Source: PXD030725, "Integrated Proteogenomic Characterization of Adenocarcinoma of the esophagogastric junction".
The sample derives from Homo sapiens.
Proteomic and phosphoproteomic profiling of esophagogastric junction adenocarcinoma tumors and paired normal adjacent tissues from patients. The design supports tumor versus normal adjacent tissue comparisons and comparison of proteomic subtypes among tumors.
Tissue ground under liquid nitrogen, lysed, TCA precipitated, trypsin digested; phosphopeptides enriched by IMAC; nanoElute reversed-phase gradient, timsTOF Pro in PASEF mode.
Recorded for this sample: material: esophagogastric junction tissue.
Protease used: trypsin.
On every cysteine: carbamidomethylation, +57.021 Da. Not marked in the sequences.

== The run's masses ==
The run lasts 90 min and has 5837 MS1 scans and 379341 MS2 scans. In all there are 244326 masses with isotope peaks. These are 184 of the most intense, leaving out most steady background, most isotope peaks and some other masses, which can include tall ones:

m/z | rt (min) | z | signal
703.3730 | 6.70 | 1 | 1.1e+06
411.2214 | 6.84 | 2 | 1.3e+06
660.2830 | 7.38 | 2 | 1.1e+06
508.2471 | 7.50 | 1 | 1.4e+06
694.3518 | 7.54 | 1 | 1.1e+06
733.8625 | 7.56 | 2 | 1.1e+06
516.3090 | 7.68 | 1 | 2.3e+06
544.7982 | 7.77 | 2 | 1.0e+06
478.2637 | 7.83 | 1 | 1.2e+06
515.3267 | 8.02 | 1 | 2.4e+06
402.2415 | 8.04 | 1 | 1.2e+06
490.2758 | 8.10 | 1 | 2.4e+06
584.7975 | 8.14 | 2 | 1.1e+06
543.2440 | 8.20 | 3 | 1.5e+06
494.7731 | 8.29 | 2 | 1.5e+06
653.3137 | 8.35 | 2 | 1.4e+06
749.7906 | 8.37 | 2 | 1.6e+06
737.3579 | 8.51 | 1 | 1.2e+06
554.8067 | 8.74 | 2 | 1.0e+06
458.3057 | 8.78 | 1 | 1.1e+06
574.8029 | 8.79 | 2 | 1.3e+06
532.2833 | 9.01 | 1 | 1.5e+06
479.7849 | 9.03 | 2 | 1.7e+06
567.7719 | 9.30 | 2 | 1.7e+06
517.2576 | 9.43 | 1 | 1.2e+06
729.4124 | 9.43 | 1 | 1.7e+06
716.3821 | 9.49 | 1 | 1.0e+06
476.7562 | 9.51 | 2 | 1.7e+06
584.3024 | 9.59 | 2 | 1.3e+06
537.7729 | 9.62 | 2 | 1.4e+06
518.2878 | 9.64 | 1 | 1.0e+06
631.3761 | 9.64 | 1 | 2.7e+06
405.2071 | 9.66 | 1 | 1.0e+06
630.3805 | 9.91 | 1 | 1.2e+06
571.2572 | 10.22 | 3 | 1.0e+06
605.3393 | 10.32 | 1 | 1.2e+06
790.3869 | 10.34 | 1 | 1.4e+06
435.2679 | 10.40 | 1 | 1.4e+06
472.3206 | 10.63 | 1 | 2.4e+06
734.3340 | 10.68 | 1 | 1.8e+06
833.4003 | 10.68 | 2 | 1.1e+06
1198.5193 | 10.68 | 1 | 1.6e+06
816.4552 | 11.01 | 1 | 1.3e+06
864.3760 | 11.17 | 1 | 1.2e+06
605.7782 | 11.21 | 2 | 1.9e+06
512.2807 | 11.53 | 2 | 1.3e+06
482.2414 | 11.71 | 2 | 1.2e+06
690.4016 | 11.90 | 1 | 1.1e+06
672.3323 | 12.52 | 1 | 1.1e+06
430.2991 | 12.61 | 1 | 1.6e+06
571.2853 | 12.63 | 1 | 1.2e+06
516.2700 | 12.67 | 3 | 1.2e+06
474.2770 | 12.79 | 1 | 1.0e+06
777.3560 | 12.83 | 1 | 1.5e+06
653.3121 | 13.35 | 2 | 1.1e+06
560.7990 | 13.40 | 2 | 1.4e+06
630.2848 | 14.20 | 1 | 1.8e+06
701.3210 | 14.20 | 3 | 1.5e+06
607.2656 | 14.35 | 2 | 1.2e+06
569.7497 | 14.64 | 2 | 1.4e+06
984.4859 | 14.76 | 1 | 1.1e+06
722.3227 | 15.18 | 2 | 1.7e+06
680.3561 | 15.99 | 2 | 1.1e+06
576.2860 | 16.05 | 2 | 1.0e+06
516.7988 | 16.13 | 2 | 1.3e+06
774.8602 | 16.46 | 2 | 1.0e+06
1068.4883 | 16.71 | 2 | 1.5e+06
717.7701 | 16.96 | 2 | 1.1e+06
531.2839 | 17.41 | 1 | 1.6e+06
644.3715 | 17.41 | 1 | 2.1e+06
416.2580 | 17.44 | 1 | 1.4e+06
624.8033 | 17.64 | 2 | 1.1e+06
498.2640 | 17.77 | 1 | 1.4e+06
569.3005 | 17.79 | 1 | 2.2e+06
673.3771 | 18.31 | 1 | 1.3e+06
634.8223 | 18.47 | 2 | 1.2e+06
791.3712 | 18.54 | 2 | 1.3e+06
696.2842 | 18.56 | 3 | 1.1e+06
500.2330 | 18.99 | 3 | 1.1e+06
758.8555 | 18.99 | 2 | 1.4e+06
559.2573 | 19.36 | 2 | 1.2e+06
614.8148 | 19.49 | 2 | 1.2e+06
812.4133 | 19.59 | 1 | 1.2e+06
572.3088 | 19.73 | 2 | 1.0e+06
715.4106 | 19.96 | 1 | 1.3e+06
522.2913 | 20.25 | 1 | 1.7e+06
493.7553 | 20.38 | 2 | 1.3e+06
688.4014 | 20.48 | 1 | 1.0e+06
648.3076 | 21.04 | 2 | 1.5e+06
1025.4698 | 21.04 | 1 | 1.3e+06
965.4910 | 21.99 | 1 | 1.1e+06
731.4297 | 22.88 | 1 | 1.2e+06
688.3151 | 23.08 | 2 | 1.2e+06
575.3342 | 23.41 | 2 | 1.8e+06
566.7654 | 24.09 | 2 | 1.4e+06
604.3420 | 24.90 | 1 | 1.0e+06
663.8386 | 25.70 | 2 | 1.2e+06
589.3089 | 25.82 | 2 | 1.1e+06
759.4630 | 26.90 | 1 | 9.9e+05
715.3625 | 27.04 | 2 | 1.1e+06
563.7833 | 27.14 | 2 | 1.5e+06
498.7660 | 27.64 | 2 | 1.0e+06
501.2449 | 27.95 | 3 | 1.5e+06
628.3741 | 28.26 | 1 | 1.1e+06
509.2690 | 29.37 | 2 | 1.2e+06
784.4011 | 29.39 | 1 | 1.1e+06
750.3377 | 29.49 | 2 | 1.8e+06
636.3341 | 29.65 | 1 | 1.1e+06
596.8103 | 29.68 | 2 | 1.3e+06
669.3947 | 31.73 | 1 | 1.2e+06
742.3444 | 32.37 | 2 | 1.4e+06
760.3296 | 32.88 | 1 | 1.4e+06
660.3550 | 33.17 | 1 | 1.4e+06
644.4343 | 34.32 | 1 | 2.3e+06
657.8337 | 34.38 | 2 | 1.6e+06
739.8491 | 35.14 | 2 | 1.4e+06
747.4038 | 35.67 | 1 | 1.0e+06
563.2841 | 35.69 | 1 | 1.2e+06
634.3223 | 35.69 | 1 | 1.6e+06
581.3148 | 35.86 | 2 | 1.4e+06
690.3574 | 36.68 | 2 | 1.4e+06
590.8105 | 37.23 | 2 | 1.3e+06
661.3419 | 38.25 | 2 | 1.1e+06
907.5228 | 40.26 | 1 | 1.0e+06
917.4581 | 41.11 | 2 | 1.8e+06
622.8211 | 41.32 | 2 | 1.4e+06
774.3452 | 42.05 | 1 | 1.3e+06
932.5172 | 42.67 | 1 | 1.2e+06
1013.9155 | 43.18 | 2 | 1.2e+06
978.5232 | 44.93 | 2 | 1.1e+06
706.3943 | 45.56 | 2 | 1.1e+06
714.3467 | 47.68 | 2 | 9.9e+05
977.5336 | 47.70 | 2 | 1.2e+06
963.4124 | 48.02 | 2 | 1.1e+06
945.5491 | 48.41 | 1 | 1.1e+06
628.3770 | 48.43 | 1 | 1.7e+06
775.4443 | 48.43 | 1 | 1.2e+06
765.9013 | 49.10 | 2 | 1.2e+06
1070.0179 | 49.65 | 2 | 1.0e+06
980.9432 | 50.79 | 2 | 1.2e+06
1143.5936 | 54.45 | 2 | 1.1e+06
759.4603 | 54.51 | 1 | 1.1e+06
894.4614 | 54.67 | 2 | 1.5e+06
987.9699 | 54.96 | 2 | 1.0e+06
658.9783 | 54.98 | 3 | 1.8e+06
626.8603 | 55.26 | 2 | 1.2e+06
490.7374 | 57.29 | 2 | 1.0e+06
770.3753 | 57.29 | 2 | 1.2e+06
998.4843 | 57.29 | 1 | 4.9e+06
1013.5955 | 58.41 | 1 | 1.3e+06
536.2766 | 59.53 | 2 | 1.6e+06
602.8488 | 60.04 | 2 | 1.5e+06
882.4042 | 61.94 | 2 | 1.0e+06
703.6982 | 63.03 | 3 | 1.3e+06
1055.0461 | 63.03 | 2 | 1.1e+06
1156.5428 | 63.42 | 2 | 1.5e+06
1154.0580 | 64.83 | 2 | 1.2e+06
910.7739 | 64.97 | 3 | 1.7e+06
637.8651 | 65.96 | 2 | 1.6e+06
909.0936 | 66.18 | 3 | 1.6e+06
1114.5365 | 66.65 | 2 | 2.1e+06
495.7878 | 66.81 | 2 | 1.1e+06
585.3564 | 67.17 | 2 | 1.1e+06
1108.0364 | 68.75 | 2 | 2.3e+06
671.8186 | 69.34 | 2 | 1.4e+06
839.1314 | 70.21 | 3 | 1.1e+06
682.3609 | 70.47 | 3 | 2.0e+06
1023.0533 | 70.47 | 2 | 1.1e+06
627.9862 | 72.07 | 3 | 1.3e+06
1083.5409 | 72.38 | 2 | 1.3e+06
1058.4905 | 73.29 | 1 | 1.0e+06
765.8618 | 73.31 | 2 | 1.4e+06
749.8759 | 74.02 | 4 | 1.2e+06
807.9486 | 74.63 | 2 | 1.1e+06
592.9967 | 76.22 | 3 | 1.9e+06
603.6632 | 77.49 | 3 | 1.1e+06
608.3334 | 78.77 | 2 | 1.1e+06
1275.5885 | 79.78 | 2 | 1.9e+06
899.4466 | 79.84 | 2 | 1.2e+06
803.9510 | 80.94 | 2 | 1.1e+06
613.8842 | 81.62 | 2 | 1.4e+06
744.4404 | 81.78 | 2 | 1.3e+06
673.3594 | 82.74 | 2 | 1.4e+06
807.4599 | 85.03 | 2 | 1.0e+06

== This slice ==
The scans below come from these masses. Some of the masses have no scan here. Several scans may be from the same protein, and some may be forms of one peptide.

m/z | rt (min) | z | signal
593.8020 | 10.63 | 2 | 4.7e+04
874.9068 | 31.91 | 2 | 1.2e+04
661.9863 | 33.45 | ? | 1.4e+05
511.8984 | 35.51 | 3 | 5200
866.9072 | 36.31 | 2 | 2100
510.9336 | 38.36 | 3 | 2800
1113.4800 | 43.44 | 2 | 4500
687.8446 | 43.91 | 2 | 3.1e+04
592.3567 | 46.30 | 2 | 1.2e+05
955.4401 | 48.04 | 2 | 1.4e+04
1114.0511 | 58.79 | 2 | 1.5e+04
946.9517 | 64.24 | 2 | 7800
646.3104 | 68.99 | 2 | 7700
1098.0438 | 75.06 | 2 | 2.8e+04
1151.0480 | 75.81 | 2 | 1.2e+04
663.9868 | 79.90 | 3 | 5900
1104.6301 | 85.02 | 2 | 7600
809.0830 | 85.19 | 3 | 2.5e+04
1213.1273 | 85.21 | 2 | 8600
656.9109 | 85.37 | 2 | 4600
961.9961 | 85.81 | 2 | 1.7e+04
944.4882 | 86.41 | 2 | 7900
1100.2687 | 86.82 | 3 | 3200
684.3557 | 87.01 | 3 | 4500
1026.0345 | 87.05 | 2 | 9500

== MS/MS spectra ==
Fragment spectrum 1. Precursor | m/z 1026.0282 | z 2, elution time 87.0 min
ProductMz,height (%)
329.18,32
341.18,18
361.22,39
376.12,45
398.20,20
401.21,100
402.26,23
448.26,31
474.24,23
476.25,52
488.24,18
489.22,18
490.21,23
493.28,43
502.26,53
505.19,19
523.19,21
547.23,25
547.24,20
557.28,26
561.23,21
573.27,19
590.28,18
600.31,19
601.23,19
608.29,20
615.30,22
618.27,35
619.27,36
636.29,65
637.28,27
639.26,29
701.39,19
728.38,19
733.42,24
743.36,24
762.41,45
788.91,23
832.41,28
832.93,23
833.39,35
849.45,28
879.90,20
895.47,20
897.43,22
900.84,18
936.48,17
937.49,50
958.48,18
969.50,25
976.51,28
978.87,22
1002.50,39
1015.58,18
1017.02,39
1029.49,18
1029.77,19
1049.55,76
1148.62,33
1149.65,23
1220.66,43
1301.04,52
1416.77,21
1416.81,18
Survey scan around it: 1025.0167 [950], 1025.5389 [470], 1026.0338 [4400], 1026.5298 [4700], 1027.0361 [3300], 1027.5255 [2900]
Match: LFGASCPVAVLSSFLTPER
How sure: 0.99
Matched peaks: y3 +PER (401.21) | y4 +T (502.26) | y6 +FL (762.41) | y7 +S (849.45) | y8 +S (936.48) | y9 +L (1049.55) | y10 +V (1148.62) | y18^2+ (969.50) | b5 (476.25) | b6 +C (636.29) | b8 +PV (832.41) | b10 +AV (1002.50) | b6-H2O (618.27) | precursor-H2O^2+ (1017.02)

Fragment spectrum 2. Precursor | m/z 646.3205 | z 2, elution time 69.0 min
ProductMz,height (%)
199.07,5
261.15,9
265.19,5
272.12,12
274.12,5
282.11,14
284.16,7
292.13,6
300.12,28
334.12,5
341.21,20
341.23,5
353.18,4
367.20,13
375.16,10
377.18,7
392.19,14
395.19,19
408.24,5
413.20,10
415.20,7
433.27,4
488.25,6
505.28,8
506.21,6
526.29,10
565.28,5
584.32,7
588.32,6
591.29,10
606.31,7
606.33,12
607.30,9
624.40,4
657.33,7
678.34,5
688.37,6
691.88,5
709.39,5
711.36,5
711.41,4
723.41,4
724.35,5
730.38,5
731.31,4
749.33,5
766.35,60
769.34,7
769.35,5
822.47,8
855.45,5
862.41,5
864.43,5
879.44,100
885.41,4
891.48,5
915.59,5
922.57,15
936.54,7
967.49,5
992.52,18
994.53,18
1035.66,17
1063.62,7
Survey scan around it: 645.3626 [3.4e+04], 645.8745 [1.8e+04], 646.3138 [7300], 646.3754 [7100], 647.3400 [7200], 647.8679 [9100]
Match: [+26.0157]-DGTILCTLMNK
How sure: 0.85
Matched peaks: y2 +NK (261.15) | y3 +M (392.19) | y4 +L (505.28) | y5 +T (606.33) | y6 +C (766.35) | y7 +L (879.44) | y8 +I (992.52) | b2 +[+26.0157]-DG (199.07) | b3 +T (300.12) | b4 +I (413.20) | b5 +L (526.29) | y3-NH3 (375.16) | y4-NH3 (488.25) | y5-H2O (588.32) | y6-NH3 (749.33) | y7-NH3 (862.41) | b3-H2O (282.11) | b4-H2O (395.19) | b7-H2O (769.35) | a3 (272.12) | int(CTLM) (506.21)

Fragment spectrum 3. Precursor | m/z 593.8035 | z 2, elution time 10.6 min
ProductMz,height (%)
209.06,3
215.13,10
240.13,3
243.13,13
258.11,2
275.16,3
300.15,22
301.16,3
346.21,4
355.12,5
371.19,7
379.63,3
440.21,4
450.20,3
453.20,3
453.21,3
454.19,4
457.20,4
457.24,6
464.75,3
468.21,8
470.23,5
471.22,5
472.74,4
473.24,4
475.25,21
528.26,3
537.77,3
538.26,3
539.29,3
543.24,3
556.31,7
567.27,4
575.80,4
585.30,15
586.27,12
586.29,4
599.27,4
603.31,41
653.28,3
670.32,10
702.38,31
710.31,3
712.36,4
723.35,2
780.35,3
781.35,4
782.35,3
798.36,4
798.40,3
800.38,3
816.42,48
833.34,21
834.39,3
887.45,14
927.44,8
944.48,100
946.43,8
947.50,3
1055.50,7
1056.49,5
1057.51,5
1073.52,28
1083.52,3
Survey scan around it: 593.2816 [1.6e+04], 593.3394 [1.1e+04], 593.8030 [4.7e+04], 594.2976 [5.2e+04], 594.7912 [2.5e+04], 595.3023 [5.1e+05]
Match: no peptide assigned

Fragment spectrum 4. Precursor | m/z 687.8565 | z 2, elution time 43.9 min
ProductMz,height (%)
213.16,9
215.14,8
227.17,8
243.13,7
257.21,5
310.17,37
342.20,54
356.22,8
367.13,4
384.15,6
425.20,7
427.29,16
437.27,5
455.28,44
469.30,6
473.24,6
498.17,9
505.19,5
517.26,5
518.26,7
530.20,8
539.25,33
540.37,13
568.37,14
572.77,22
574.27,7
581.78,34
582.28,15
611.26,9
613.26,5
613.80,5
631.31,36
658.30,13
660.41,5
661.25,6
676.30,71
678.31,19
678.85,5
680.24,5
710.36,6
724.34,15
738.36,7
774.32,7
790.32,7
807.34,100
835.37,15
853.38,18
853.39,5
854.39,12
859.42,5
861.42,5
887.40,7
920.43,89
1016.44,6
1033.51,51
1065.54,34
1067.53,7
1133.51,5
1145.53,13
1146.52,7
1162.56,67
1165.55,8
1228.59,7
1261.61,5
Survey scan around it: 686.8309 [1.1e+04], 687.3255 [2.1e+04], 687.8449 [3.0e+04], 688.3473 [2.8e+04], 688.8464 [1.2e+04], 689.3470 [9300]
Match: LVELLMHNDYK
How sure: 0.99
Matched peaks: y2 +YK (310.17) | y3 +D (425.20) | y4 +N (539.25) | y5 +H (676.30) | y6 +M (807.34) | y7 +L (920.43) | y8 +L (1033.51) | y8^2+ (517.26) | y9 +E (1162.56) | y9^2+ (581.78) | y10 +V (1261.61) | y10^2+ (631.31) | b2 +LV (213.16) | b3 +E (342.20) | b4 +L (455.28) | b5 +L (568.37) | b9 (1065.54) | b10 +Y (1228.59) | y5-H2O (658.30) | y6-NH3 (790.32) | y9-NH3 (1145.53) | y9-H2O^2+ (572.77) | b4-H2O (437.27) | a4 (427.29) | a5 (540.37) | precursor-H2O^2+ (678.85) | int(EL) (243.13) | int(ELL) (356.22) | int(MHND) (498.17) | int(HNDY) (530.20)

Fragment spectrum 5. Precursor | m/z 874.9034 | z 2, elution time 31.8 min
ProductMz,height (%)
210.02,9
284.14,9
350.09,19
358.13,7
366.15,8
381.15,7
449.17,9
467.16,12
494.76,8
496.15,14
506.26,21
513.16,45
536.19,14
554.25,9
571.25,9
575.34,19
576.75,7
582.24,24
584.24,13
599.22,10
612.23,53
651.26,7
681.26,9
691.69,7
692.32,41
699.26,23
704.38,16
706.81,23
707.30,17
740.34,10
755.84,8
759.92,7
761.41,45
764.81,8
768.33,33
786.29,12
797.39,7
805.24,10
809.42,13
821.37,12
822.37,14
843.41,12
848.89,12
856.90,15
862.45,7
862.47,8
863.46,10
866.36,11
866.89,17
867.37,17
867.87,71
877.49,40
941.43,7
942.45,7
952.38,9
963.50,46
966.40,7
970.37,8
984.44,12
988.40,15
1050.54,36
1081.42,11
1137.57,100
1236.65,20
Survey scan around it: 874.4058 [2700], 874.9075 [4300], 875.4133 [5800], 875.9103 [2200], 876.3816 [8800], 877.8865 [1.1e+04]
Match: M[+15.9949]DSYVSSTTGESVITR
How sure: 0.99
Matched peaks: y5 (575.34) | y6 +E (704.38) | y7 +G (761.41) | y8 +T (862.47) | y9 +T (963.50) | y10 +S (1050.54) | y11 +S (1137.57) | y12 +V (1236.65) | b4 (513.16) | b5 +V (612.23) | b6 +S (699.26) | b7 +S (786.29) | b9 +TT (988.40) | b4-CH4SO (449.17) | b6-H2O (681.26) | b9-H2O (970.37) | a5 (584.24)

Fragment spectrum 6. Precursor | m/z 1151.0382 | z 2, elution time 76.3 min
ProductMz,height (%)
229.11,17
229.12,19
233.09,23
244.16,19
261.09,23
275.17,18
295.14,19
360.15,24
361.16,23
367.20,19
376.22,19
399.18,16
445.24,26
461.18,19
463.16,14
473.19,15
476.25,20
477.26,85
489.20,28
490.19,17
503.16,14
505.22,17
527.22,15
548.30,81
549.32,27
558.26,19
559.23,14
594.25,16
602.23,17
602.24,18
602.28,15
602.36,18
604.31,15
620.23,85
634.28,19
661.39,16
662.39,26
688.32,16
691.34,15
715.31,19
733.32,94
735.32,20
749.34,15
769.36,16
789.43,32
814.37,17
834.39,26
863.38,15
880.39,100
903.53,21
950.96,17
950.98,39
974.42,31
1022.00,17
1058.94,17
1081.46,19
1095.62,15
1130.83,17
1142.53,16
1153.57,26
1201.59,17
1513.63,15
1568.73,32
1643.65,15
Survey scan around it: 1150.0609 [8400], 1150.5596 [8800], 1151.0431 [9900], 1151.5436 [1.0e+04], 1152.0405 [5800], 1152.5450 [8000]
Match: EMVEMLFSDDSDLQLATTQK
How sure: 0.99
Matched peaks: y2 +QK (275.17) | y3 +T (376.22) | y4 +T (477.26) | y5 +A (548.30) | y6 +L (661.39) | y7 +Q (789.43) | y14 (1568.73) | b2 +EM (261.09) | b3 +V (360.15) | b4 +E (489.20) | b5 +M (620.23) | b6 +L (733.32) | b7 +F (880.39) | y11-H2O (1201.59) | b5-H2O (602.23) | b6-H2O (715.31) | a2 (233.09) | precursor-NH3^2+ (1142.53)

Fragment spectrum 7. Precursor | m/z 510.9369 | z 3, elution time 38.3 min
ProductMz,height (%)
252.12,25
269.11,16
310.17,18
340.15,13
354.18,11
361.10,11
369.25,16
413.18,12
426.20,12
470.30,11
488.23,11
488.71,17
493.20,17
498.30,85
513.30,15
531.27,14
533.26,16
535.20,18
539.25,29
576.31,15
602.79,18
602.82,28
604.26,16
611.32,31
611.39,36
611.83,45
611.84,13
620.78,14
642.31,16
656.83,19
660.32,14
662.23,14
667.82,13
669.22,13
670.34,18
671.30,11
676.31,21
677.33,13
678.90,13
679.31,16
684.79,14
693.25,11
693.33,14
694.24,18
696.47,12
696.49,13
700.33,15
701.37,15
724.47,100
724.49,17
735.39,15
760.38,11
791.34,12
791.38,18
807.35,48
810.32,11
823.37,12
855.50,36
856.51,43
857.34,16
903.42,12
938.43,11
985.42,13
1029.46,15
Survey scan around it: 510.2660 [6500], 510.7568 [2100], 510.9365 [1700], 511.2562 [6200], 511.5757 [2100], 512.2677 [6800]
Compared with scan 4, the neutral mass is about 156.09 Da heavier. Recurring here: scan 4's y2, y4, y5 and y6. Moved by the same mass: that scan's b2 to 369.25 (b3 here), b3 to 498.30 (b4 here), b4 to 611.39 (b5 here), b5 to 724.47 (b6 here).
Match: RLVELLMHNDYK
How sure: 0.99
Matched peaks: y2 +YK (310.17) | y4 +ND (539.25) | y5 +H (676.31) | y6 +M (807.35) | b3 +RLV (369.25) | b4 +E (498.30) | b5 +L (611.39) | b6 +L (724.47) | b7 +M (855.50) | b10^2+ +HND (611.32) | b10-NH3^2+ (602.82) | a4 (470.30) | a6 (696.47) | b10^2+ iso1 (611.83)

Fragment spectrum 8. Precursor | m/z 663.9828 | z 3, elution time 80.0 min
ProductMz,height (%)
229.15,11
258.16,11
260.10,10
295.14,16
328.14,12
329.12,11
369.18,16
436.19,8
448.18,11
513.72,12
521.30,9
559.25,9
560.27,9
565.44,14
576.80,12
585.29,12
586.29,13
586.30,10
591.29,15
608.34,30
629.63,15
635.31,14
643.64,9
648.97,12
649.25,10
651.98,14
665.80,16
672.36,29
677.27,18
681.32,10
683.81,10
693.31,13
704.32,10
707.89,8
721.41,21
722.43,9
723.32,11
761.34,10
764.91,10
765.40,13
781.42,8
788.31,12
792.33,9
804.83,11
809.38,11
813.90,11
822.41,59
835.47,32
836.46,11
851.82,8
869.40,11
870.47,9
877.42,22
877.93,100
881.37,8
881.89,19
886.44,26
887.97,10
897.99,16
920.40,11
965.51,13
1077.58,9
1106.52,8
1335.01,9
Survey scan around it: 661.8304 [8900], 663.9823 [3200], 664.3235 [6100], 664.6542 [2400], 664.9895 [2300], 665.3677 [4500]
Match: SMQNWHQ[+0.9840]LENLSNFIK
How sure: 0.65
Competing matches: SMQN[+0.9840]WHQLENLSNFIK, probability 0.25
Positional isomers that this scan does not fully resolve.
Matched peaks (first sequence): y4 (521.30) | y5 +S (608.34) | y7 +NL (835.47) | y9 +LE (1077.58) | y11^2+ +HQ[+0.9840] (672.36) | y12^2+ +W (765.40) | y13^2+ +N (822.41) | y14^2+ +Q (886.44) | b8^2+ (513.72) | b13^2+ (792.33) | y13-NH3^2+ (813.90) | y14-H2O^2+ (877.42) | y14-NH3^2+ (877.93) | b7-H2O^2+ (448.18)

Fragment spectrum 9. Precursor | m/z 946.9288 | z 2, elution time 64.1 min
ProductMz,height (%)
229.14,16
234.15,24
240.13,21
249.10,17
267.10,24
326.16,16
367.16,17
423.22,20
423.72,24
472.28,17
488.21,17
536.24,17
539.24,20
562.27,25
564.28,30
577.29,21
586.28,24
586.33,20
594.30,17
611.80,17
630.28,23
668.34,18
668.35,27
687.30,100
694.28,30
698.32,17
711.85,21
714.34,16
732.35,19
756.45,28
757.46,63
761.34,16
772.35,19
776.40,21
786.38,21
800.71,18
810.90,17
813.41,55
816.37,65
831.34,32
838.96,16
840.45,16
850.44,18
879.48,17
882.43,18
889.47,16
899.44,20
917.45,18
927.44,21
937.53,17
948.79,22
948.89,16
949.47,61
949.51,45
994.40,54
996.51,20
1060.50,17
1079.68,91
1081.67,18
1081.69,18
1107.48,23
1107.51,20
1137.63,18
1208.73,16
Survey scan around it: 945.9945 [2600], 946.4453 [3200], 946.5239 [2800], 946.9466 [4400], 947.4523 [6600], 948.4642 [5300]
Match: [-17.0265]-QELEFGVIYHCTEER
How sure: 0.90
Matched peaks: y5 (694.28) | y6 +H (831.34) | y7 +Y (994.40) | y8 +I (1107.48) | b5 (630.28) | b6 +G (687.30) | b7 +V (786.38) | b8 +I (899.44) | y12-H2O^2+ (761.34) | b8-NH3 (882.43) | a3 (326.16)

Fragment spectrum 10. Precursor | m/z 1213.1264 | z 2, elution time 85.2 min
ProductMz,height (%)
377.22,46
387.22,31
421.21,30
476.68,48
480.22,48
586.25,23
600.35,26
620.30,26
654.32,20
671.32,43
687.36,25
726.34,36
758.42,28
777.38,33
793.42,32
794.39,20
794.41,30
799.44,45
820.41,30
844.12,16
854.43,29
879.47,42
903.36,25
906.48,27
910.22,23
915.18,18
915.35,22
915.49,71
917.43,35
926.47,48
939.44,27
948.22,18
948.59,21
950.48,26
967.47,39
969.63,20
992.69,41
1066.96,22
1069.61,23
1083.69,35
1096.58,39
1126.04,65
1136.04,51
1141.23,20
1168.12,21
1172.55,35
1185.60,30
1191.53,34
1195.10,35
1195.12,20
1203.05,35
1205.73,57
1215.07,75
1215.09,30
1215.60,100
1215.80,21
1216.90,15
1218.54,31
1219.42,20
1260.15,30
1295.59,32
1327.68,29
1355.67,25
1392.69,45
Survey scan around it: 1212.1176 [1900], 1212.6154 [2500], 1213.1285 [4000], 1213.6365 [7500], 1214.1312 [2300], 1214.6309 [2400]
Match: YLVSLGCIKPLCDLLTVMDSK
How sure: 0.60
Matched peaks: y4 (480.22) | y7 +LTV (793.42) | b8 (906.48) | b19^2+ (1096.58) | y12-H2O^2+ (687.36) | b16-NH3^2+ (915.49)

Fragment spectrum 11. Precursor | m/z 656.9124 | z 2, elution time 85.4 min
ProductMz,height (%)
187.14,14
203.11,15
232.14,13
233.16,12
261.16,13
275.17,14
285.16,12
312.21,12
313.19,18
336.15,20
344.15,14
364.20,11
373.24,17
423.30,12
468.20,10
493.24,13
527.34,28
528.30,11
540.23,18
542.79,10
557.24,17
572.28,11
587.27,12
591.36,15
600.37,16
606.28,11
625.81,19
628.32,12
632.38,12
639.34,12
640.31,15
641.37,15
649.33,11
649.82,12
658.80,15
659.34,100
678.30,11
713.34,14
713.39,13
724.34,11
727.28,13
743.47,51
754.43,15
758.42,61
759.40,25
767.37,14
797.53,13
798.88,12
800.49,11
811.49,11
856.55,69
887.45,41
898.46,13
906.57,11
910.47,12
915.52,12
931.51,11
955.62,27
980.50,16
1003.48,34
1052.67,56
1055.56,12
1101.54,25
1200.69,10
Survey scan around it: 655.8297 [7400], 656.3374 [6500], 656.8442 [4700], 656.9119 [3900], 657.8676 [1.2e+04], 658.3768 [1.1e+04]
Match: IFPVLIEILQK
How sure: 0.99
Matched peaks: y2 +QK (275.17) | y6 (743.47) | y7 +L (856.55) | y8 +V (955.62) | y9 +P (1052.67) | y10^2+ +F (600.37) | b2 +IF (261.16) | y10-H2O^2+ (591.36) | a2 (233.16) | int(PVLI) (423.30)

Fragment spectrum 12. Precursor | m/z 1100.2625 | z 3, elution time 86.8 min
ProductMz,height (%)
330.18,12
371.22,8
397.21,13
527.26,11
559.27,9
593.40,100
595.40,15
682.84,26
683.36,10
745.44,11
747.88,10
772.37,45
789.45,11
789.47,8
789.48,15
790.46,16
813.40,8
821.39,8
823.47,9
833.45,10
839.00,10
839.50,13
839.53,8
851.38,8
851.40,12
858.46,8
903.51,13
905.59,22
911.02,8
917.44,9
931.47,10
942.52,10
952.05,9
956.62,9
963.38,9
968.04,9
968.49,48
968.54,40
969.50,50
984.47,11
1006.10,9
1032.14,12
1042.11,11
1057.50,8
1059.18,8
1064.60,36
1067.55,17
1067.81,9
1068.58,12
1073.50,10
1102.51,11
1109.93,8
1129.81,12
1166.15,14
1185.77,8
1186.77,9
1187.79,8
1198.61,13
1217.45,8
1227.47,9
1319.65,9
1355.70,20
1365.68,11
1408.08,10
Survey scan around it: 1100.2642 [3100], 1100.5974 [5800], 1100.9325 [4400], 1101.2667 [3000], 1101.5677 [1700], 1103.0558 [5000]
Match: LGVPLLPLTPAIYTGAVEEPAEVPVPEQGWR
How sure: 0.60
Matched peaks: y6 (772.37) | y8 +PV (968.49) | y9 +V (1067.55) | y12^2+ +PAE (682.84) | y19^2+ (1057.50) | b6 (593.40) | b12 (1185.77) | int(PAEV) (397.21) | y8 iso1 (969.50) | b12 iso1 (1186.77)

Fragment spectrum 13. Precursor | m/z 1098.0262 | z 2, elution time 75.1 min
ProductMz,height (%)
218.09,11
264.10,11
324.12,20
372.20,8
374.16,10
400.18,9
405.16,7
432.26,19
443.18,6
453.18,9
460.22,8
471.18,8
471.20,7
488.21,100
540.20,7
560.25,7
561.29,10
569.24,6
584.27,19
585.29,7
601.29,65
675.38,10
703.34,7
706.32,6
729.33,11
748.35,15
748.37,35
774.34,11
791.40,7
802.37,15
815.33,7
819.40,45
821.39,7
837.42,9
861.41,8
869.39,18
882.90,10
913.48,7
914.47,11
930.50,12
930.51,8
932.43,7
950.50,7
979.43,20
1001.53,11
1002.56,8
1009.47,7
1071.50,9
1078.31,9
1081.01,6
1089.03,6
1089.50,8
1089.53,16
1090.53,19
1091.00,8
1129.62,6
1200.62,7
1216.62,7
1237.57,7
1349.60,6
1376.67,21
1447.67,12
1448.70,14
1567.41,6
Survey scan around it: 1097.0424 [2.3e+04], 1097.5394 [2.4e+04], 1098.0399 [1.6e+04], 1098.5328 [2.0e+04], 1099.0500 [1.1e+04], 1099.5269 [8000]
Match: NPEFIFACSQAQQLEWVK
How sure: 0.99
Matched peaks: y3 +WVK (432.26) | y4 +E (561.29) | y7 +QQL (930.50) | y8 +A (1001.53) | y9 +Q (1129.62) | y10 +S (1216.62) | y11 +C (1376.67) | y12 +A (1447.67) | b4 (488.21) | b5 +I (601.29) | b6 +F (748.37) | b7 +A (819.40) | b8 +C (979.43) | y7-NH3 (913.48) | b3-NH3 (324.12) | b4-NH3 (471.18) | b5-NH3 (584.27) | b7-NH3 (802.37) | a7 (791.40) | precursor-H2O^2+ (1089.03) | precursor-NH3^2+ (1089.53)

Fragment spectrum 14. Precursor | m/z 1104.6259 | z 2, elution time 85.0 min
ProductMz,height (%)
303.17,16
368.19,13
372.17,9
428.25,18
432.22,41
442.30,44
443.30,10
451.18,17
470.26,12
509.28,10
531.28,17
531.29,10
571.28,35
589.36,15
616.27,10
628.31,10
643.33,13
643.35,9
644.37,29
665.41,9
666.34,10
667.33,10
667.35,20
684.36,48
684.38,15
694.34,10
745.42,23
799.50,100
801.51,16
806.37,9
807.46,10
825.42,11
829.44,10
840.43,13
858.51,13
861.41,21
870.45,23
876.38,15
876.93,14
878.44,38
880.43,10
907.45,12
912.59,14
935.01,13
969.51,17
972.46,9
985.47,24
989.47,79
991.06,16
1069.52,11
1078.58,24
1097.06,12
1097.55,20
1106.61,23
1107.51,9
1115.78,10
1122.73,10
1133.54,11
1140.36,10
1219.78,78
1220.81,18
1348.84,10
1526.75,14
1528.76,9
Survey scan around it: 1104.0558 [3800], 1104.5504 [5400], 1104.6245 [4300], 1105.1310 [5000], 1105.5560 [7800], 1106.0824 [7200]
Match: NILSSQSMQPPIIPLFPVVK
How sure: 0.99
Matched peaks: y4 (442.30) | y5 +F (589.36) | y7 +PL (799.50) | y8 +I (912.59) | y10 +PI (1122.73) | y11 +P (1219.78) | y18^2+ (991.06) | b4 (428.25) | b6 +SQ (643.35) | b8 +SM (861.41) | b9 +Q (989.47) | b9-NH3 (972.46)
Another precursor seems to contribute: GQSQGLIWDFGYLTLVEQR (2+), giving y3 (432.22) | b6 (571.28) | y5 (644.37) | b7 (684.36) | y6 (745.42) | y7 (858.51) | b8 (870.45) | b9 (985.47) | y9 (1078.58) | y12 (1526.75)

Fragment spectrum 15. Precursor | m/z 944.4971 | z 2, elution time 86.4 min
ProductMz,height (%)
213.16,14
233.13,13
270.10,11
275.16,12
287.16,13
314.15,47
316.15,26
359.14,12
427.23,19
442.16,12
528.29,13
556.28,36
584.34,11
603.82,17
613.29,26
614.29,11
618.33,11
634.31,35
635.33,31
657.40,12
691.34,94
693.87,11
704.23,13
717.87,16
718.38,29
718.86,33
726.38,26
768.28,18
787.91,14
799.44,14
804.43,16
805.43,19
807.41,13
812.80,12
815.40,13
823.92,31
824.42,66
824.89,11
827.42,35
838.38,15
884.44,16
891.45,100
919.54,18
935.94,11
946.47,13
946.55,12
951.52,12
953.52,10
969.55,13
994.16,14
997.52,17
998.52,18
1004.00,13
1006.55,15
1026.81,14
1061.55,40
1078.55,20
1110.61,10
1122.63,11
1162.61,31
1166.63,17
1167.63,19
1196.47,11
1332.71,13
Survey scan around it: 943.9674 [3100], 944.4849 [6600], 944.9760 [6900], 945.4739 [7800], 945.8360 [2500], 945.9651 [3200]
Match: [+26.0157]-TWIEGLTGLSIGPDFQK
How sure: 0.90
Matched peaks: y5 (634.31) | y6 +G (691.34) | y7 +I (804.43) | y8 +S (891.45) | y10 +GL (1061.55) | y11 +T (1162.61) | y13 +GL (1332.71) | y15^2+ +IE (787.91) | b2 +[+26.0157]-TW (314.15) | b3 +I (427.23) | b4 +E (556.28) | b5 +G (613.29) | b6 +L (726.38) | b7 +T (827.42) | b8 +G (884.44) | b9 +L (997.52)

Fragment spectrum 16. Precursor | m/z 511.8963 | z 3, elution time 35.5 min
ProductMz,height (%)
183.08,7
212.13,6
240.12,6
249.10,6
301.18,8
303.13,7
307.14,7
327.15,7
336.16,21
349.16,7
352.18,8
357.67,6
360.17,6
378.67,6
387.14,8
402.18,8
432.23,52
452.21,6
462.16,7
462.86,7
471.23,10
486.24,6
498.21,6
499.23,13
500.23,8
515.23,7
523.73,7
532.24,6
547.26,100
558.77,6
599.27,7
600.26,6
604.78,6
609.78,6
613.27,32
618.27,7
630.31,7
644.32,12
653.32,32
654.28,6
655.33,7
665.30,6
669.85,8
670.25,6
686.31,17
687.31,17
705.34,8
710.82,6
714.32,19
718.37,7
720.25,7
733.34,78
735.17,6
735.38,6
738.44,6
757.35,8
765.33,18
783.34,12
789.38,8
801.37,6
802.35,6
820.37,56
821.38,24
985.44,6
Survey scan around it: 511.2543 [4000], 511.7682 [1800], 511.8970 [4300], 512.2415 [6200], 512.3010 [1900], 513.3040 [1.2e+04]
Match: PTHYNTSWDWAR
How sure: 0.99
Matched peaks: y3 +WAR (432.23) | y4 +D (547.26) | y5 +W (733.34) | y6 +S (820.37) | b3 +PTH (336.16) | b4 +Y (499.23) | b5 +N (613.27) | b5^2+ (307.14) | b6 +T (714.32) | b6^2+ (357.67) | y6-NH3^2+ (402.18) | y7-H2O^2+ (452.21) | b7-H2O (783.34) | a4 (471.23) | int(NTS) (303.13)

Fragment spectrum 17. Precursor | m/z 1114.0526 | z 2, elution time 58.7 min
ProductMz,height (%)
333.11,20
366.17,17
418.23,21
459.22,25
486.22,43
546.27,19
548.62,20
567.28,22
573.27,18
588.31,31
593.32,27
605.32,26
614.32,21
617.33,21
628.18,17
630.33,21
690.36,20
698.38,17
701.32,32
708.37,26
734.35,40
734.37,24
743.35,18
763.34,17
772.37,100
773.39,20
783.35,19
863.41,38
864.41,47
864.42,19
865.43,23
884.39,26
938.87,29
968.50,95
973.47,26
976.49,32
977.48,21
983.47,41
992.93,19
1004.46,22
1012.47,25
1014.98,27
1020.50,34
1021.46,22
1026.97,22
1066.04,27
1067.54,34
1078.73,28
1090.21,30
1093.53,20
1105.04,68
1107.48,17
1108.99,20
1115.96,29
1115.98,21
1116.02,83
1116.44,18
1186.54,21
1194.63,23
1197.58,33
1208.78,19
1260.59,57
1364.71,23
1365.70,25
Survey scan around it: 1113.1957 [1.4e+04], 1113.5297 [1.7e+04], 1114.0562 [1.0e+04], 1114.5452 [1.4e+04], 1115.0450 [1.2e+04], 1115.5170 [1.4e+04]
Match: IYTGAVEEPAEVPVPEQGWR
How sure: 0.70
Matched peaks: y3 +GWR (418.23) | y4 +Q (546.27) | y6 +PE (772.37) | y8 +PV (968.50) | y12 (1364.71) | b6 (605.32) | b7 +E (734.37) | b8 +E (863.41) | precursor-H2O^2+ (1105.04)

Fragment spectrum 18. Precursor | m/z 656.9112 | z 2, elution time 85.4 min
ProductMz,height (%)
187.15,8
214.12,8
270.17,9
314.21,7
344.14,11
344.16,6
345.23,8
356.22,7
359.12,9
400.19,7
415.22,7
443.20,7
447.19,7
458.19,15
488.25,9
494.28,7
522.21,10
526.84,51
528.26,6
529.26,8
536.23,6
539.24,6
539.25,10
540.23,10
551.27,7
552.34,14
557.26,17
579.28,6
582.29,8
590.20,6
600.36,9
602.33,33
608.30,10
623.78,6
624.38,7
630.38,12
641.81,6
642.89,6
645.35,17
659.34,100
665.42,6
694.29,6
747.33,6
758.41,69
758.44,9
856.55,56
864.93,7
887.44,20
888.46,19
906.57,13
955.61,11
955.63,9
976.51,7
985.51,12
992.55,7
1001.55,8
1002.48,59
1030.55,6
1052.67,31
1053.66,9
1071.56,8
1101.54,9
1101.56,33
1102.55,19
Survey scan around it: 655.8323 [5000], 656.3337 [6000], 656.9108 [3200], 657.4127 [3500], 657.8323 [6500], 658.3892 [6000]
The same precursor as scan 11 and at about the same time. The peaks in common include that scan's y7, y8, y9 and y10^2+.
Match: IFPVLIEILQK
How sure: 0.99
Matched peaks: y5 (630.38) | y7 +LI (856.55) | y8 +V (955.63) | y9 +P (1052.67) | y9^2+ (526.84) | y10^2+ +F (600.36)

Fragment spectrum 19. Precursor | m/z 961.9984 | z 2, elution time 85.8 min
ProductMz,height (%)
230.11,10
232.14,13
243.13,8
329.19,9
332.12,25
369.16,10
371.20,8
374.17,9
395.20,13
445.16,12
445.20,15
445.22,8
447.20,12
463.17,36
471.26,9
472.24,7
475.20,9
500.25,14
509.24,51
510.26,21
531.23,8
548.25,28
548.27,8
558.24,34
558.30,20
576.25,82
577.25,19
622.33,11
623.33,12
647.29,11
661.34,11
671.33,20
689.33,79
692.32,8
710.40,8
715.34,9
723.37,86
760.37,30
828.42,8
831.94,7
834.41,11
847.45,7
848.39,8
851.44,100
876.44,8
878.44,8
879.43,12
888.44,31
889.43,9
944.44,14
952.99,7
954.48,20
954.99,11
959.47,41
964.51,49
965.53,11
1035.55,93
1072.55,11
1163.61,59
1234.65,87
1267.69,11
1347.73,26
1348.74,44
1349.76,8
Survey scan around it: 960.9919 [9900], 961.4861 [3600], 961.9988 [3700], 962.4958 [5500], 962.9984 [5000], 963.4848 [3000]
Match: EMAMLIAQALQTINYGR
How sure: 0.99
Matched peaks: y2 +GR (232.14) | y3 +Y (395.20) | y4 +N (509.24) | y5 +I (622.33) | y6 +T (723.37) | y7 +Q (851.44) | y8 +L (964.51) | y9 +A (1035.55) | y10 +Q (1163.61) | y11 +A (1234.65) | y12 +I (1347.73) | y15^2+ +AML (831.94) | b3 +EMA (332.12) | b4 +M (463.17) | b5 +L (576.25) | b6 +I (689.33) | b7 +A (760.37) | b8 +Q (888.44) | b9 +A (959.47) | b10 +L (1072.55) | y7-NH3 (834.41) | b4-H2O (445.16) | b5-H2O (558.24) | b6-H2O (671.33) | a5 (548.25) | a6 (661.34) | precursor-H2O^2+ (952.99) | int(QT) (230.11)

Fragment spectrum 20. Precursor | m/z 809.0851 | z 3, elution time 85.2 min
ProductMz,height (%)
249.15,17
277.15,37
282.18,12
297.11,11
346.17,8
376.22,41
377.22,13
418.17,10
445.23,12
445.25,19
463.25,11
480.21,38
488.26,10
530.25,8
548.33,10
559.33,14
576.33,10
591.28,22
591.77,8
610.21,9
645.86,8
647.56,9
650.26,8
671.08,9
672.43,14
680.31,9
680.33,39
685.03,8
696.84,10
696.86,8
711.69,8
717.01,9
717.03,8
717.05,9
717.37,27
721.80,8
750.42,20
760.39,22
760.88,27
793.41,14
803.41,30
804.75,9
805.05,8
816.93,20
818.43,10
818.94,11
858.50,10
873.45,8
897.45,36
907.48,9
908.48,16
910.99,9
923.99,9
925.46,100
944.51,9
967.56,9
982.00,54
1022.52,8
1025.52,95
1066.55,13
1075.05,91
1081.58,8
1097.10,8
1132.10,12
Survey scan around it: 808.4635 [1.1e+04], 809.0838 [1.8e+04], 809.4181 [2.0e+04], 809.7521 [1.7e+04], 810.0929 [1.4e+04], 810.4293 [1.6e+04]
Match: YLVSLGCIKPLCDLLTVMDSK
How sure: 0.99
Matched peaks: y4 (480.21) | y6 +TV (680.33) | y7 +L (793.41) | y10^2+ +CDL (591.28) | y16^2+ (925.46) | y17^2+ +L (982.00) | y18^2+ +S (1025.52) | y19^2+ +V (1075.05) | y19^3+ (717.03) | b2 +YL (277.15) | b3 +V (376.22) | b4 +S (463.25) | b5 +L (576.33) | b13^2+ (760.39) | b14^2+ +L (816.93) | b16^2+ +LT (923.99) | y8-NH3^2+ (445.23) | y19-NH3^2+ (1066.55) | b4-H2O (445.25) | a2 (249.15) | precursor-NH3^3+ (803.41) | int(SLGC) (418.17)

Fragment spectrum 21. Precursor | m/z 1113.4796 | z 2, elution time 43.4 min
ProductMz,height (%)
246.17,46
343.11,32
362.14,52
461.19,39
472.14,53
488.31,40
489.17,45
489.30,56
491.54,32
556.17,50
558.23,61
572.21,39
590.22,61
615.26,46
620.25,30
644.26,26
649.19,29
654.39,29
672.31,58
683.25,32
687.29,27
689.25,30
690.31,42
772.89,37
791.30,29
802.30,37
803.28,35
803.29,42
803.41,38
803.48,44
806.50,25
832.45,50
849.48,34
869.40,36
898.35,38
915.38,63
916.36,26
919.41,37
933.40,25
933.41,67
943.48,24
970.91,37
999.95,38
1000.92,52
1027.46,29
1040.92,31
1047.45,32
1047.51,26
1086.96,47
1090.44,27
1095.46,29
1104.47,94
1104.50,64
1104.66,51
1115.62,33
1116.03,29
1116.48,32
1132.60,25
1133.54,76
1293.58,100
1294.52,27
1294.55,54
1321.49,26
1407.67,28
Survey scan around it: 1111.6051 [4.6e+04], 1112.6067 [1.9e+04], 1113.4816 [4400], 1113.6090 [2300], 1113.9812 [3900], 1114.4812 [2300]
Match: NNMETETLCSDEDAQELVK
How sure: 0.90
Matched peaks: y4 (488.31) | y10 (1133.54) | y11 +C (1293.58) | y15^2+ (869.40) | b4 (489.17) | b5 +T (590.22) | b8 +ETL (933.40) | y18-H2O^2+ (1047.45) | b3-NH3 (343.11) | b5-H2O (572.21) | b7-H2O (802.30) | b7-NH3 (803.29) | b8-H2O (915.38) | b8-NH3 (916.36) | precursor-H2O^2+ (1104.47) | int(MET) (362.14) | int(ETET) (461.19)

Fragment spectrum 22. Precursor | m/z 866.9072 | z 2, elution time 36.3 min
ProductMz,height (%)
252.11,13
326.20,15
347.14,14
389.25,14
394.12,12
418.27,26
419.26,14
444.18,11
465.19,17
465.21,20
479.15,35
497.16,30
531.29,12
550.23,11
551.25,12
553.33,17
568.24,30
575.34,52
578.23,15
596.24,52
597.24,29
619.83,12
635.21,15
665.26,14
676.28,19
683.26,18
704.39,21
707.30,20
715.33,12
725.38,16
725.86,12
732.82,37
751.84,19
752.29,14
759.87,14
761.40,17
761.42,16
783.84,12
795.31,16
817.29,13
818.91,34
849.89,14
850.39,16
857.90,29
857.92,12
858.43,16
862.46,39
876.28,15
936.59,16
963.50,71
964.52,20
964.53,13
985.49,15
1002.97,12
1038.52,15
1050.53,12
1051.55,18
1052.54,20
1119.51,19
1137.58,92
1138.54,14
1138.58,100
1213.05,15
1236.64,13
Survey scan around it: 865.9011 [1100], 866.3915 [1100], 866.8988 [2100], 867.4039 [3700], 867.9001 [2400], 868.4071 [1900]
Relative to scan 5, the neutral mass is about 15.99 Da lighter. Recurring here: that scan's y5, y6, y7, y8, y9, y10, y11 and y12. Shifted by that mass: that scan's b4 to 497.16, b5 to 596.24, b6 to 683.26.
Match: MDSYVSSTTGESVITR
How sure: 0.99
Matched peaks: y3 +ITR (389.25) | y5 +SV (575.34) | y6 +E (704.39) | y7 +G (761.42) | y8 +T (862.46) | y9 +T (963.50) | y10 +S (1050.53) | y11 +S (1137.58) | y12 +V (1236.64) | b4 (497.16) | b5 +V (596.24) | b6 +S (683.26) | b4-H2O (479.15) | b5-H2O (578.23) | b6-H2O (665.26) | b7-H2O (752.29) | a5 (568.24) | precursor-H2O^2+ (857.90) | int(DSYV) (465.19) | y11 iso1 (1138.58)

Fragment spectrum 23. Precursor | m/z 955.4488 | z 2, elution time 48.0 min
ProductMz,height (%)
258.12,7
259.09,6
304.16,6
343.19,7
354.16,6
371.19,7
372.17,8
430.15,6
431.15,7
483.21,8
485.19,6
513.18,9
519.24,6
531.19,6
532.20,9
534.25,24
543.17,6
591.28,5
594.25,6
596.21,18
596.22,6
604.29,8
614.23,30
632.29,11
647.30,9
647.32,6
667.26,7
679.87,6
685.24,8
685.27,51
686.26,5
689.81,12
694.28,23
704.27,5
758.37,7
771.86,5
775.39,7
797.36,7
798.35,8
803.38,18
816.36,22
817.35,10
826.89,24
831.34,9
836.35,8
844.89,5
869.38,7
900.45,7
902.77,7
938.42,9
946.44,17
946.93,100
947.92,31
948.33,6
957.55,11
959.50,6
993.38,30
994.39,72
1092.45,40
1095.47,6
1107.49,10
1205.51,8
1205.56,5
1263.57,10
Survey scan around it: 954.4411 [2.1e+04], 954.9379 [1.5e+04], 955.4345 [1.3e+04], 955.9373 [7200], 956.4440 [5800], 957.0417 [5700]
Relative to scan 9, the neutral mass is about 17.04 Da heavier. The peaks in common include scan 9's y5, y6, y7 and y8. Shifted by that mass: that scan's b5 to 647.30.
Match: QELEFGVIYHCTEER
How sure: 0.99
Matched peaks: y2 +ER (304.16) | y4 +TE (534.25) | y5 +C (694.28) | y6 +H (831.34) | y7 +Y (994.39) | y8 +I (1107.49) | y10 +GV (1263.57) | y10^2+ (632.29) | y13^2+ +LEF (826.89) | b3 +QEL (371.19) | b5 +EF (647.30) | b7 +GV (803.38) | b3-NH3 (354.16) | b4-NH3 (483.21) | a3 (343.19) | a7 (775.39) | precursor-H2O^2+ (946.44) | precursor-NH3^2+ (946.93) | int(EE) (259.09) | int(ELE) (372.17) | int(ELEF) (519.24)

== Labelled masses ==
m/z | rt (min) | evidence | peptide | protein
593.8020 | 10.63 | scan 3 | no label | -
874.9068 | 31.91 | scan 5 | M[+15.9949]DSYVSSTTGESVITR | KPNA6
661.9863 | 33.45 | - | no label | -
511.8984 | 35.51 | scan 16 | PTHYNTSWDWAR | MAN2C1
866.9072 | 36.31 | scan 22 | MDSYVSSTTGESVITR | KPNA6
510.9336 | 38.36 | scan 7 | RLVELLMHNDYK | KPNA6 (or a close relative)
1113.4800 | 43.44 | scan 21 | NNMETETLCSDEDAQELVK | RAPGEF6
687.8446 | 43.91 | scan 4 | LVELLMHNDYK | KPNA6 (or a close relative)
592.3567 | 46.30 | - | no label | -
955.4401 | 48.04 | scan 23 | QELEFGVIYHCTEER | IMPA2
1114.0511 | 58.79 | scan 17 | IYTGAVEEPAEVPVPEQGWR (uncertain) | ACSF3, if the peptide is right
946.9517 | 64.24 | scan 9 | [-17.0265]-QELEFGVIYHCTEER | IMPA2
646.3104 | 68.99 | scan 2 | [+26.0157]-DGTILCTLMNK | CNN2
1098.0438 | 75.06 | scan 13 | NPEFIFACSQAQQLEWVK | MAN2C1
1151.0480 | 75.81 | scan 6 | EMVEMLFSDDSDLQLATTQK | KPNA6
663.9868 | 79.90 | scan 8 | SMQNWHQ[+0.9840]LENLSNFIK (site uncertain) | CNN2
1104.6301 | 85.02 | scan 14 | NILSSQSMQPPIIPLFPVVK | RAPGEF6
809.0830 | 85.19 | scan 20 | YLVSLGCIKPLCDLLTVMDSK | KPNA6
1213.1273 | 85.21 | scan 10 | YLVSLGCIKPLCDLLTVMDSK (uncertain) | KPNA6, if the peptide is right
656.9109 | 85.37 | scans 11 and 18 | IFPVLIEILQK | KPNA6 (or a close relative)
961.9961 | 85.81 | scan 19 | EMAMLIAQALQTINYGR | IMPA2
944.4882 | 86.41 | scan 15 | [+26.0157]-TWIEGLTGLSIGPDFQK | CNN2
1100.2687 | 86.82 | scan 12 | LGVPLLPLTPAIYTGAVEEPAEVPVPEQGWR (uncertain) | ACSF3, if the peptide is right
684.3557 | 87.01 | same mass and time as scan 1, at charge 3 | LFGASCPVAVLSSFLTPER | MAN2C1
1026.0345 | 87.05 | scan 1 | LFGASCPVAVLSSFLTPER | MAN2C1

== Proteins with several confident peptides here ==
- Scans 1, 13 and 16: 3 peptides of Alpha-mannosidase 2C1 (MAN2C1, Q9NTJ4). These scans cover residues 35-53, 290-307 and 836-847 of its 1040 residues.
- Scans 2, 8 and 15: 3 peptides of Calponin-2 (CNN2, Q99439). These scans cover residues 36-52, 56-66 and 78-93 of its 309 residues.
- Scans 4, 5, 6, 7, 11, 18, 20 and 22: 6 peptides of Importin subunit alpha-7 (KPNA6, O60684). These scans cover residues 68-103, 298-309, 379-389 and 416-436 of its 536 residues. 3 of the peptides could also come from a close relative. Scan 10 may belong here too.
- Scans 9, 19 and 23: 2 peptides of Inositol monophosphatase 2 (IMPA2, O14732). These scans cover residues 126-140 and 268-284 of its 288 residues.
- Scans 14 and 21: 2 peptides of Rap guanine nucleotide exchange factor 6 (RAPGEF6, Q8TEU7). These scans cover residues 832-850 and 998-1017 of its 1601 residues.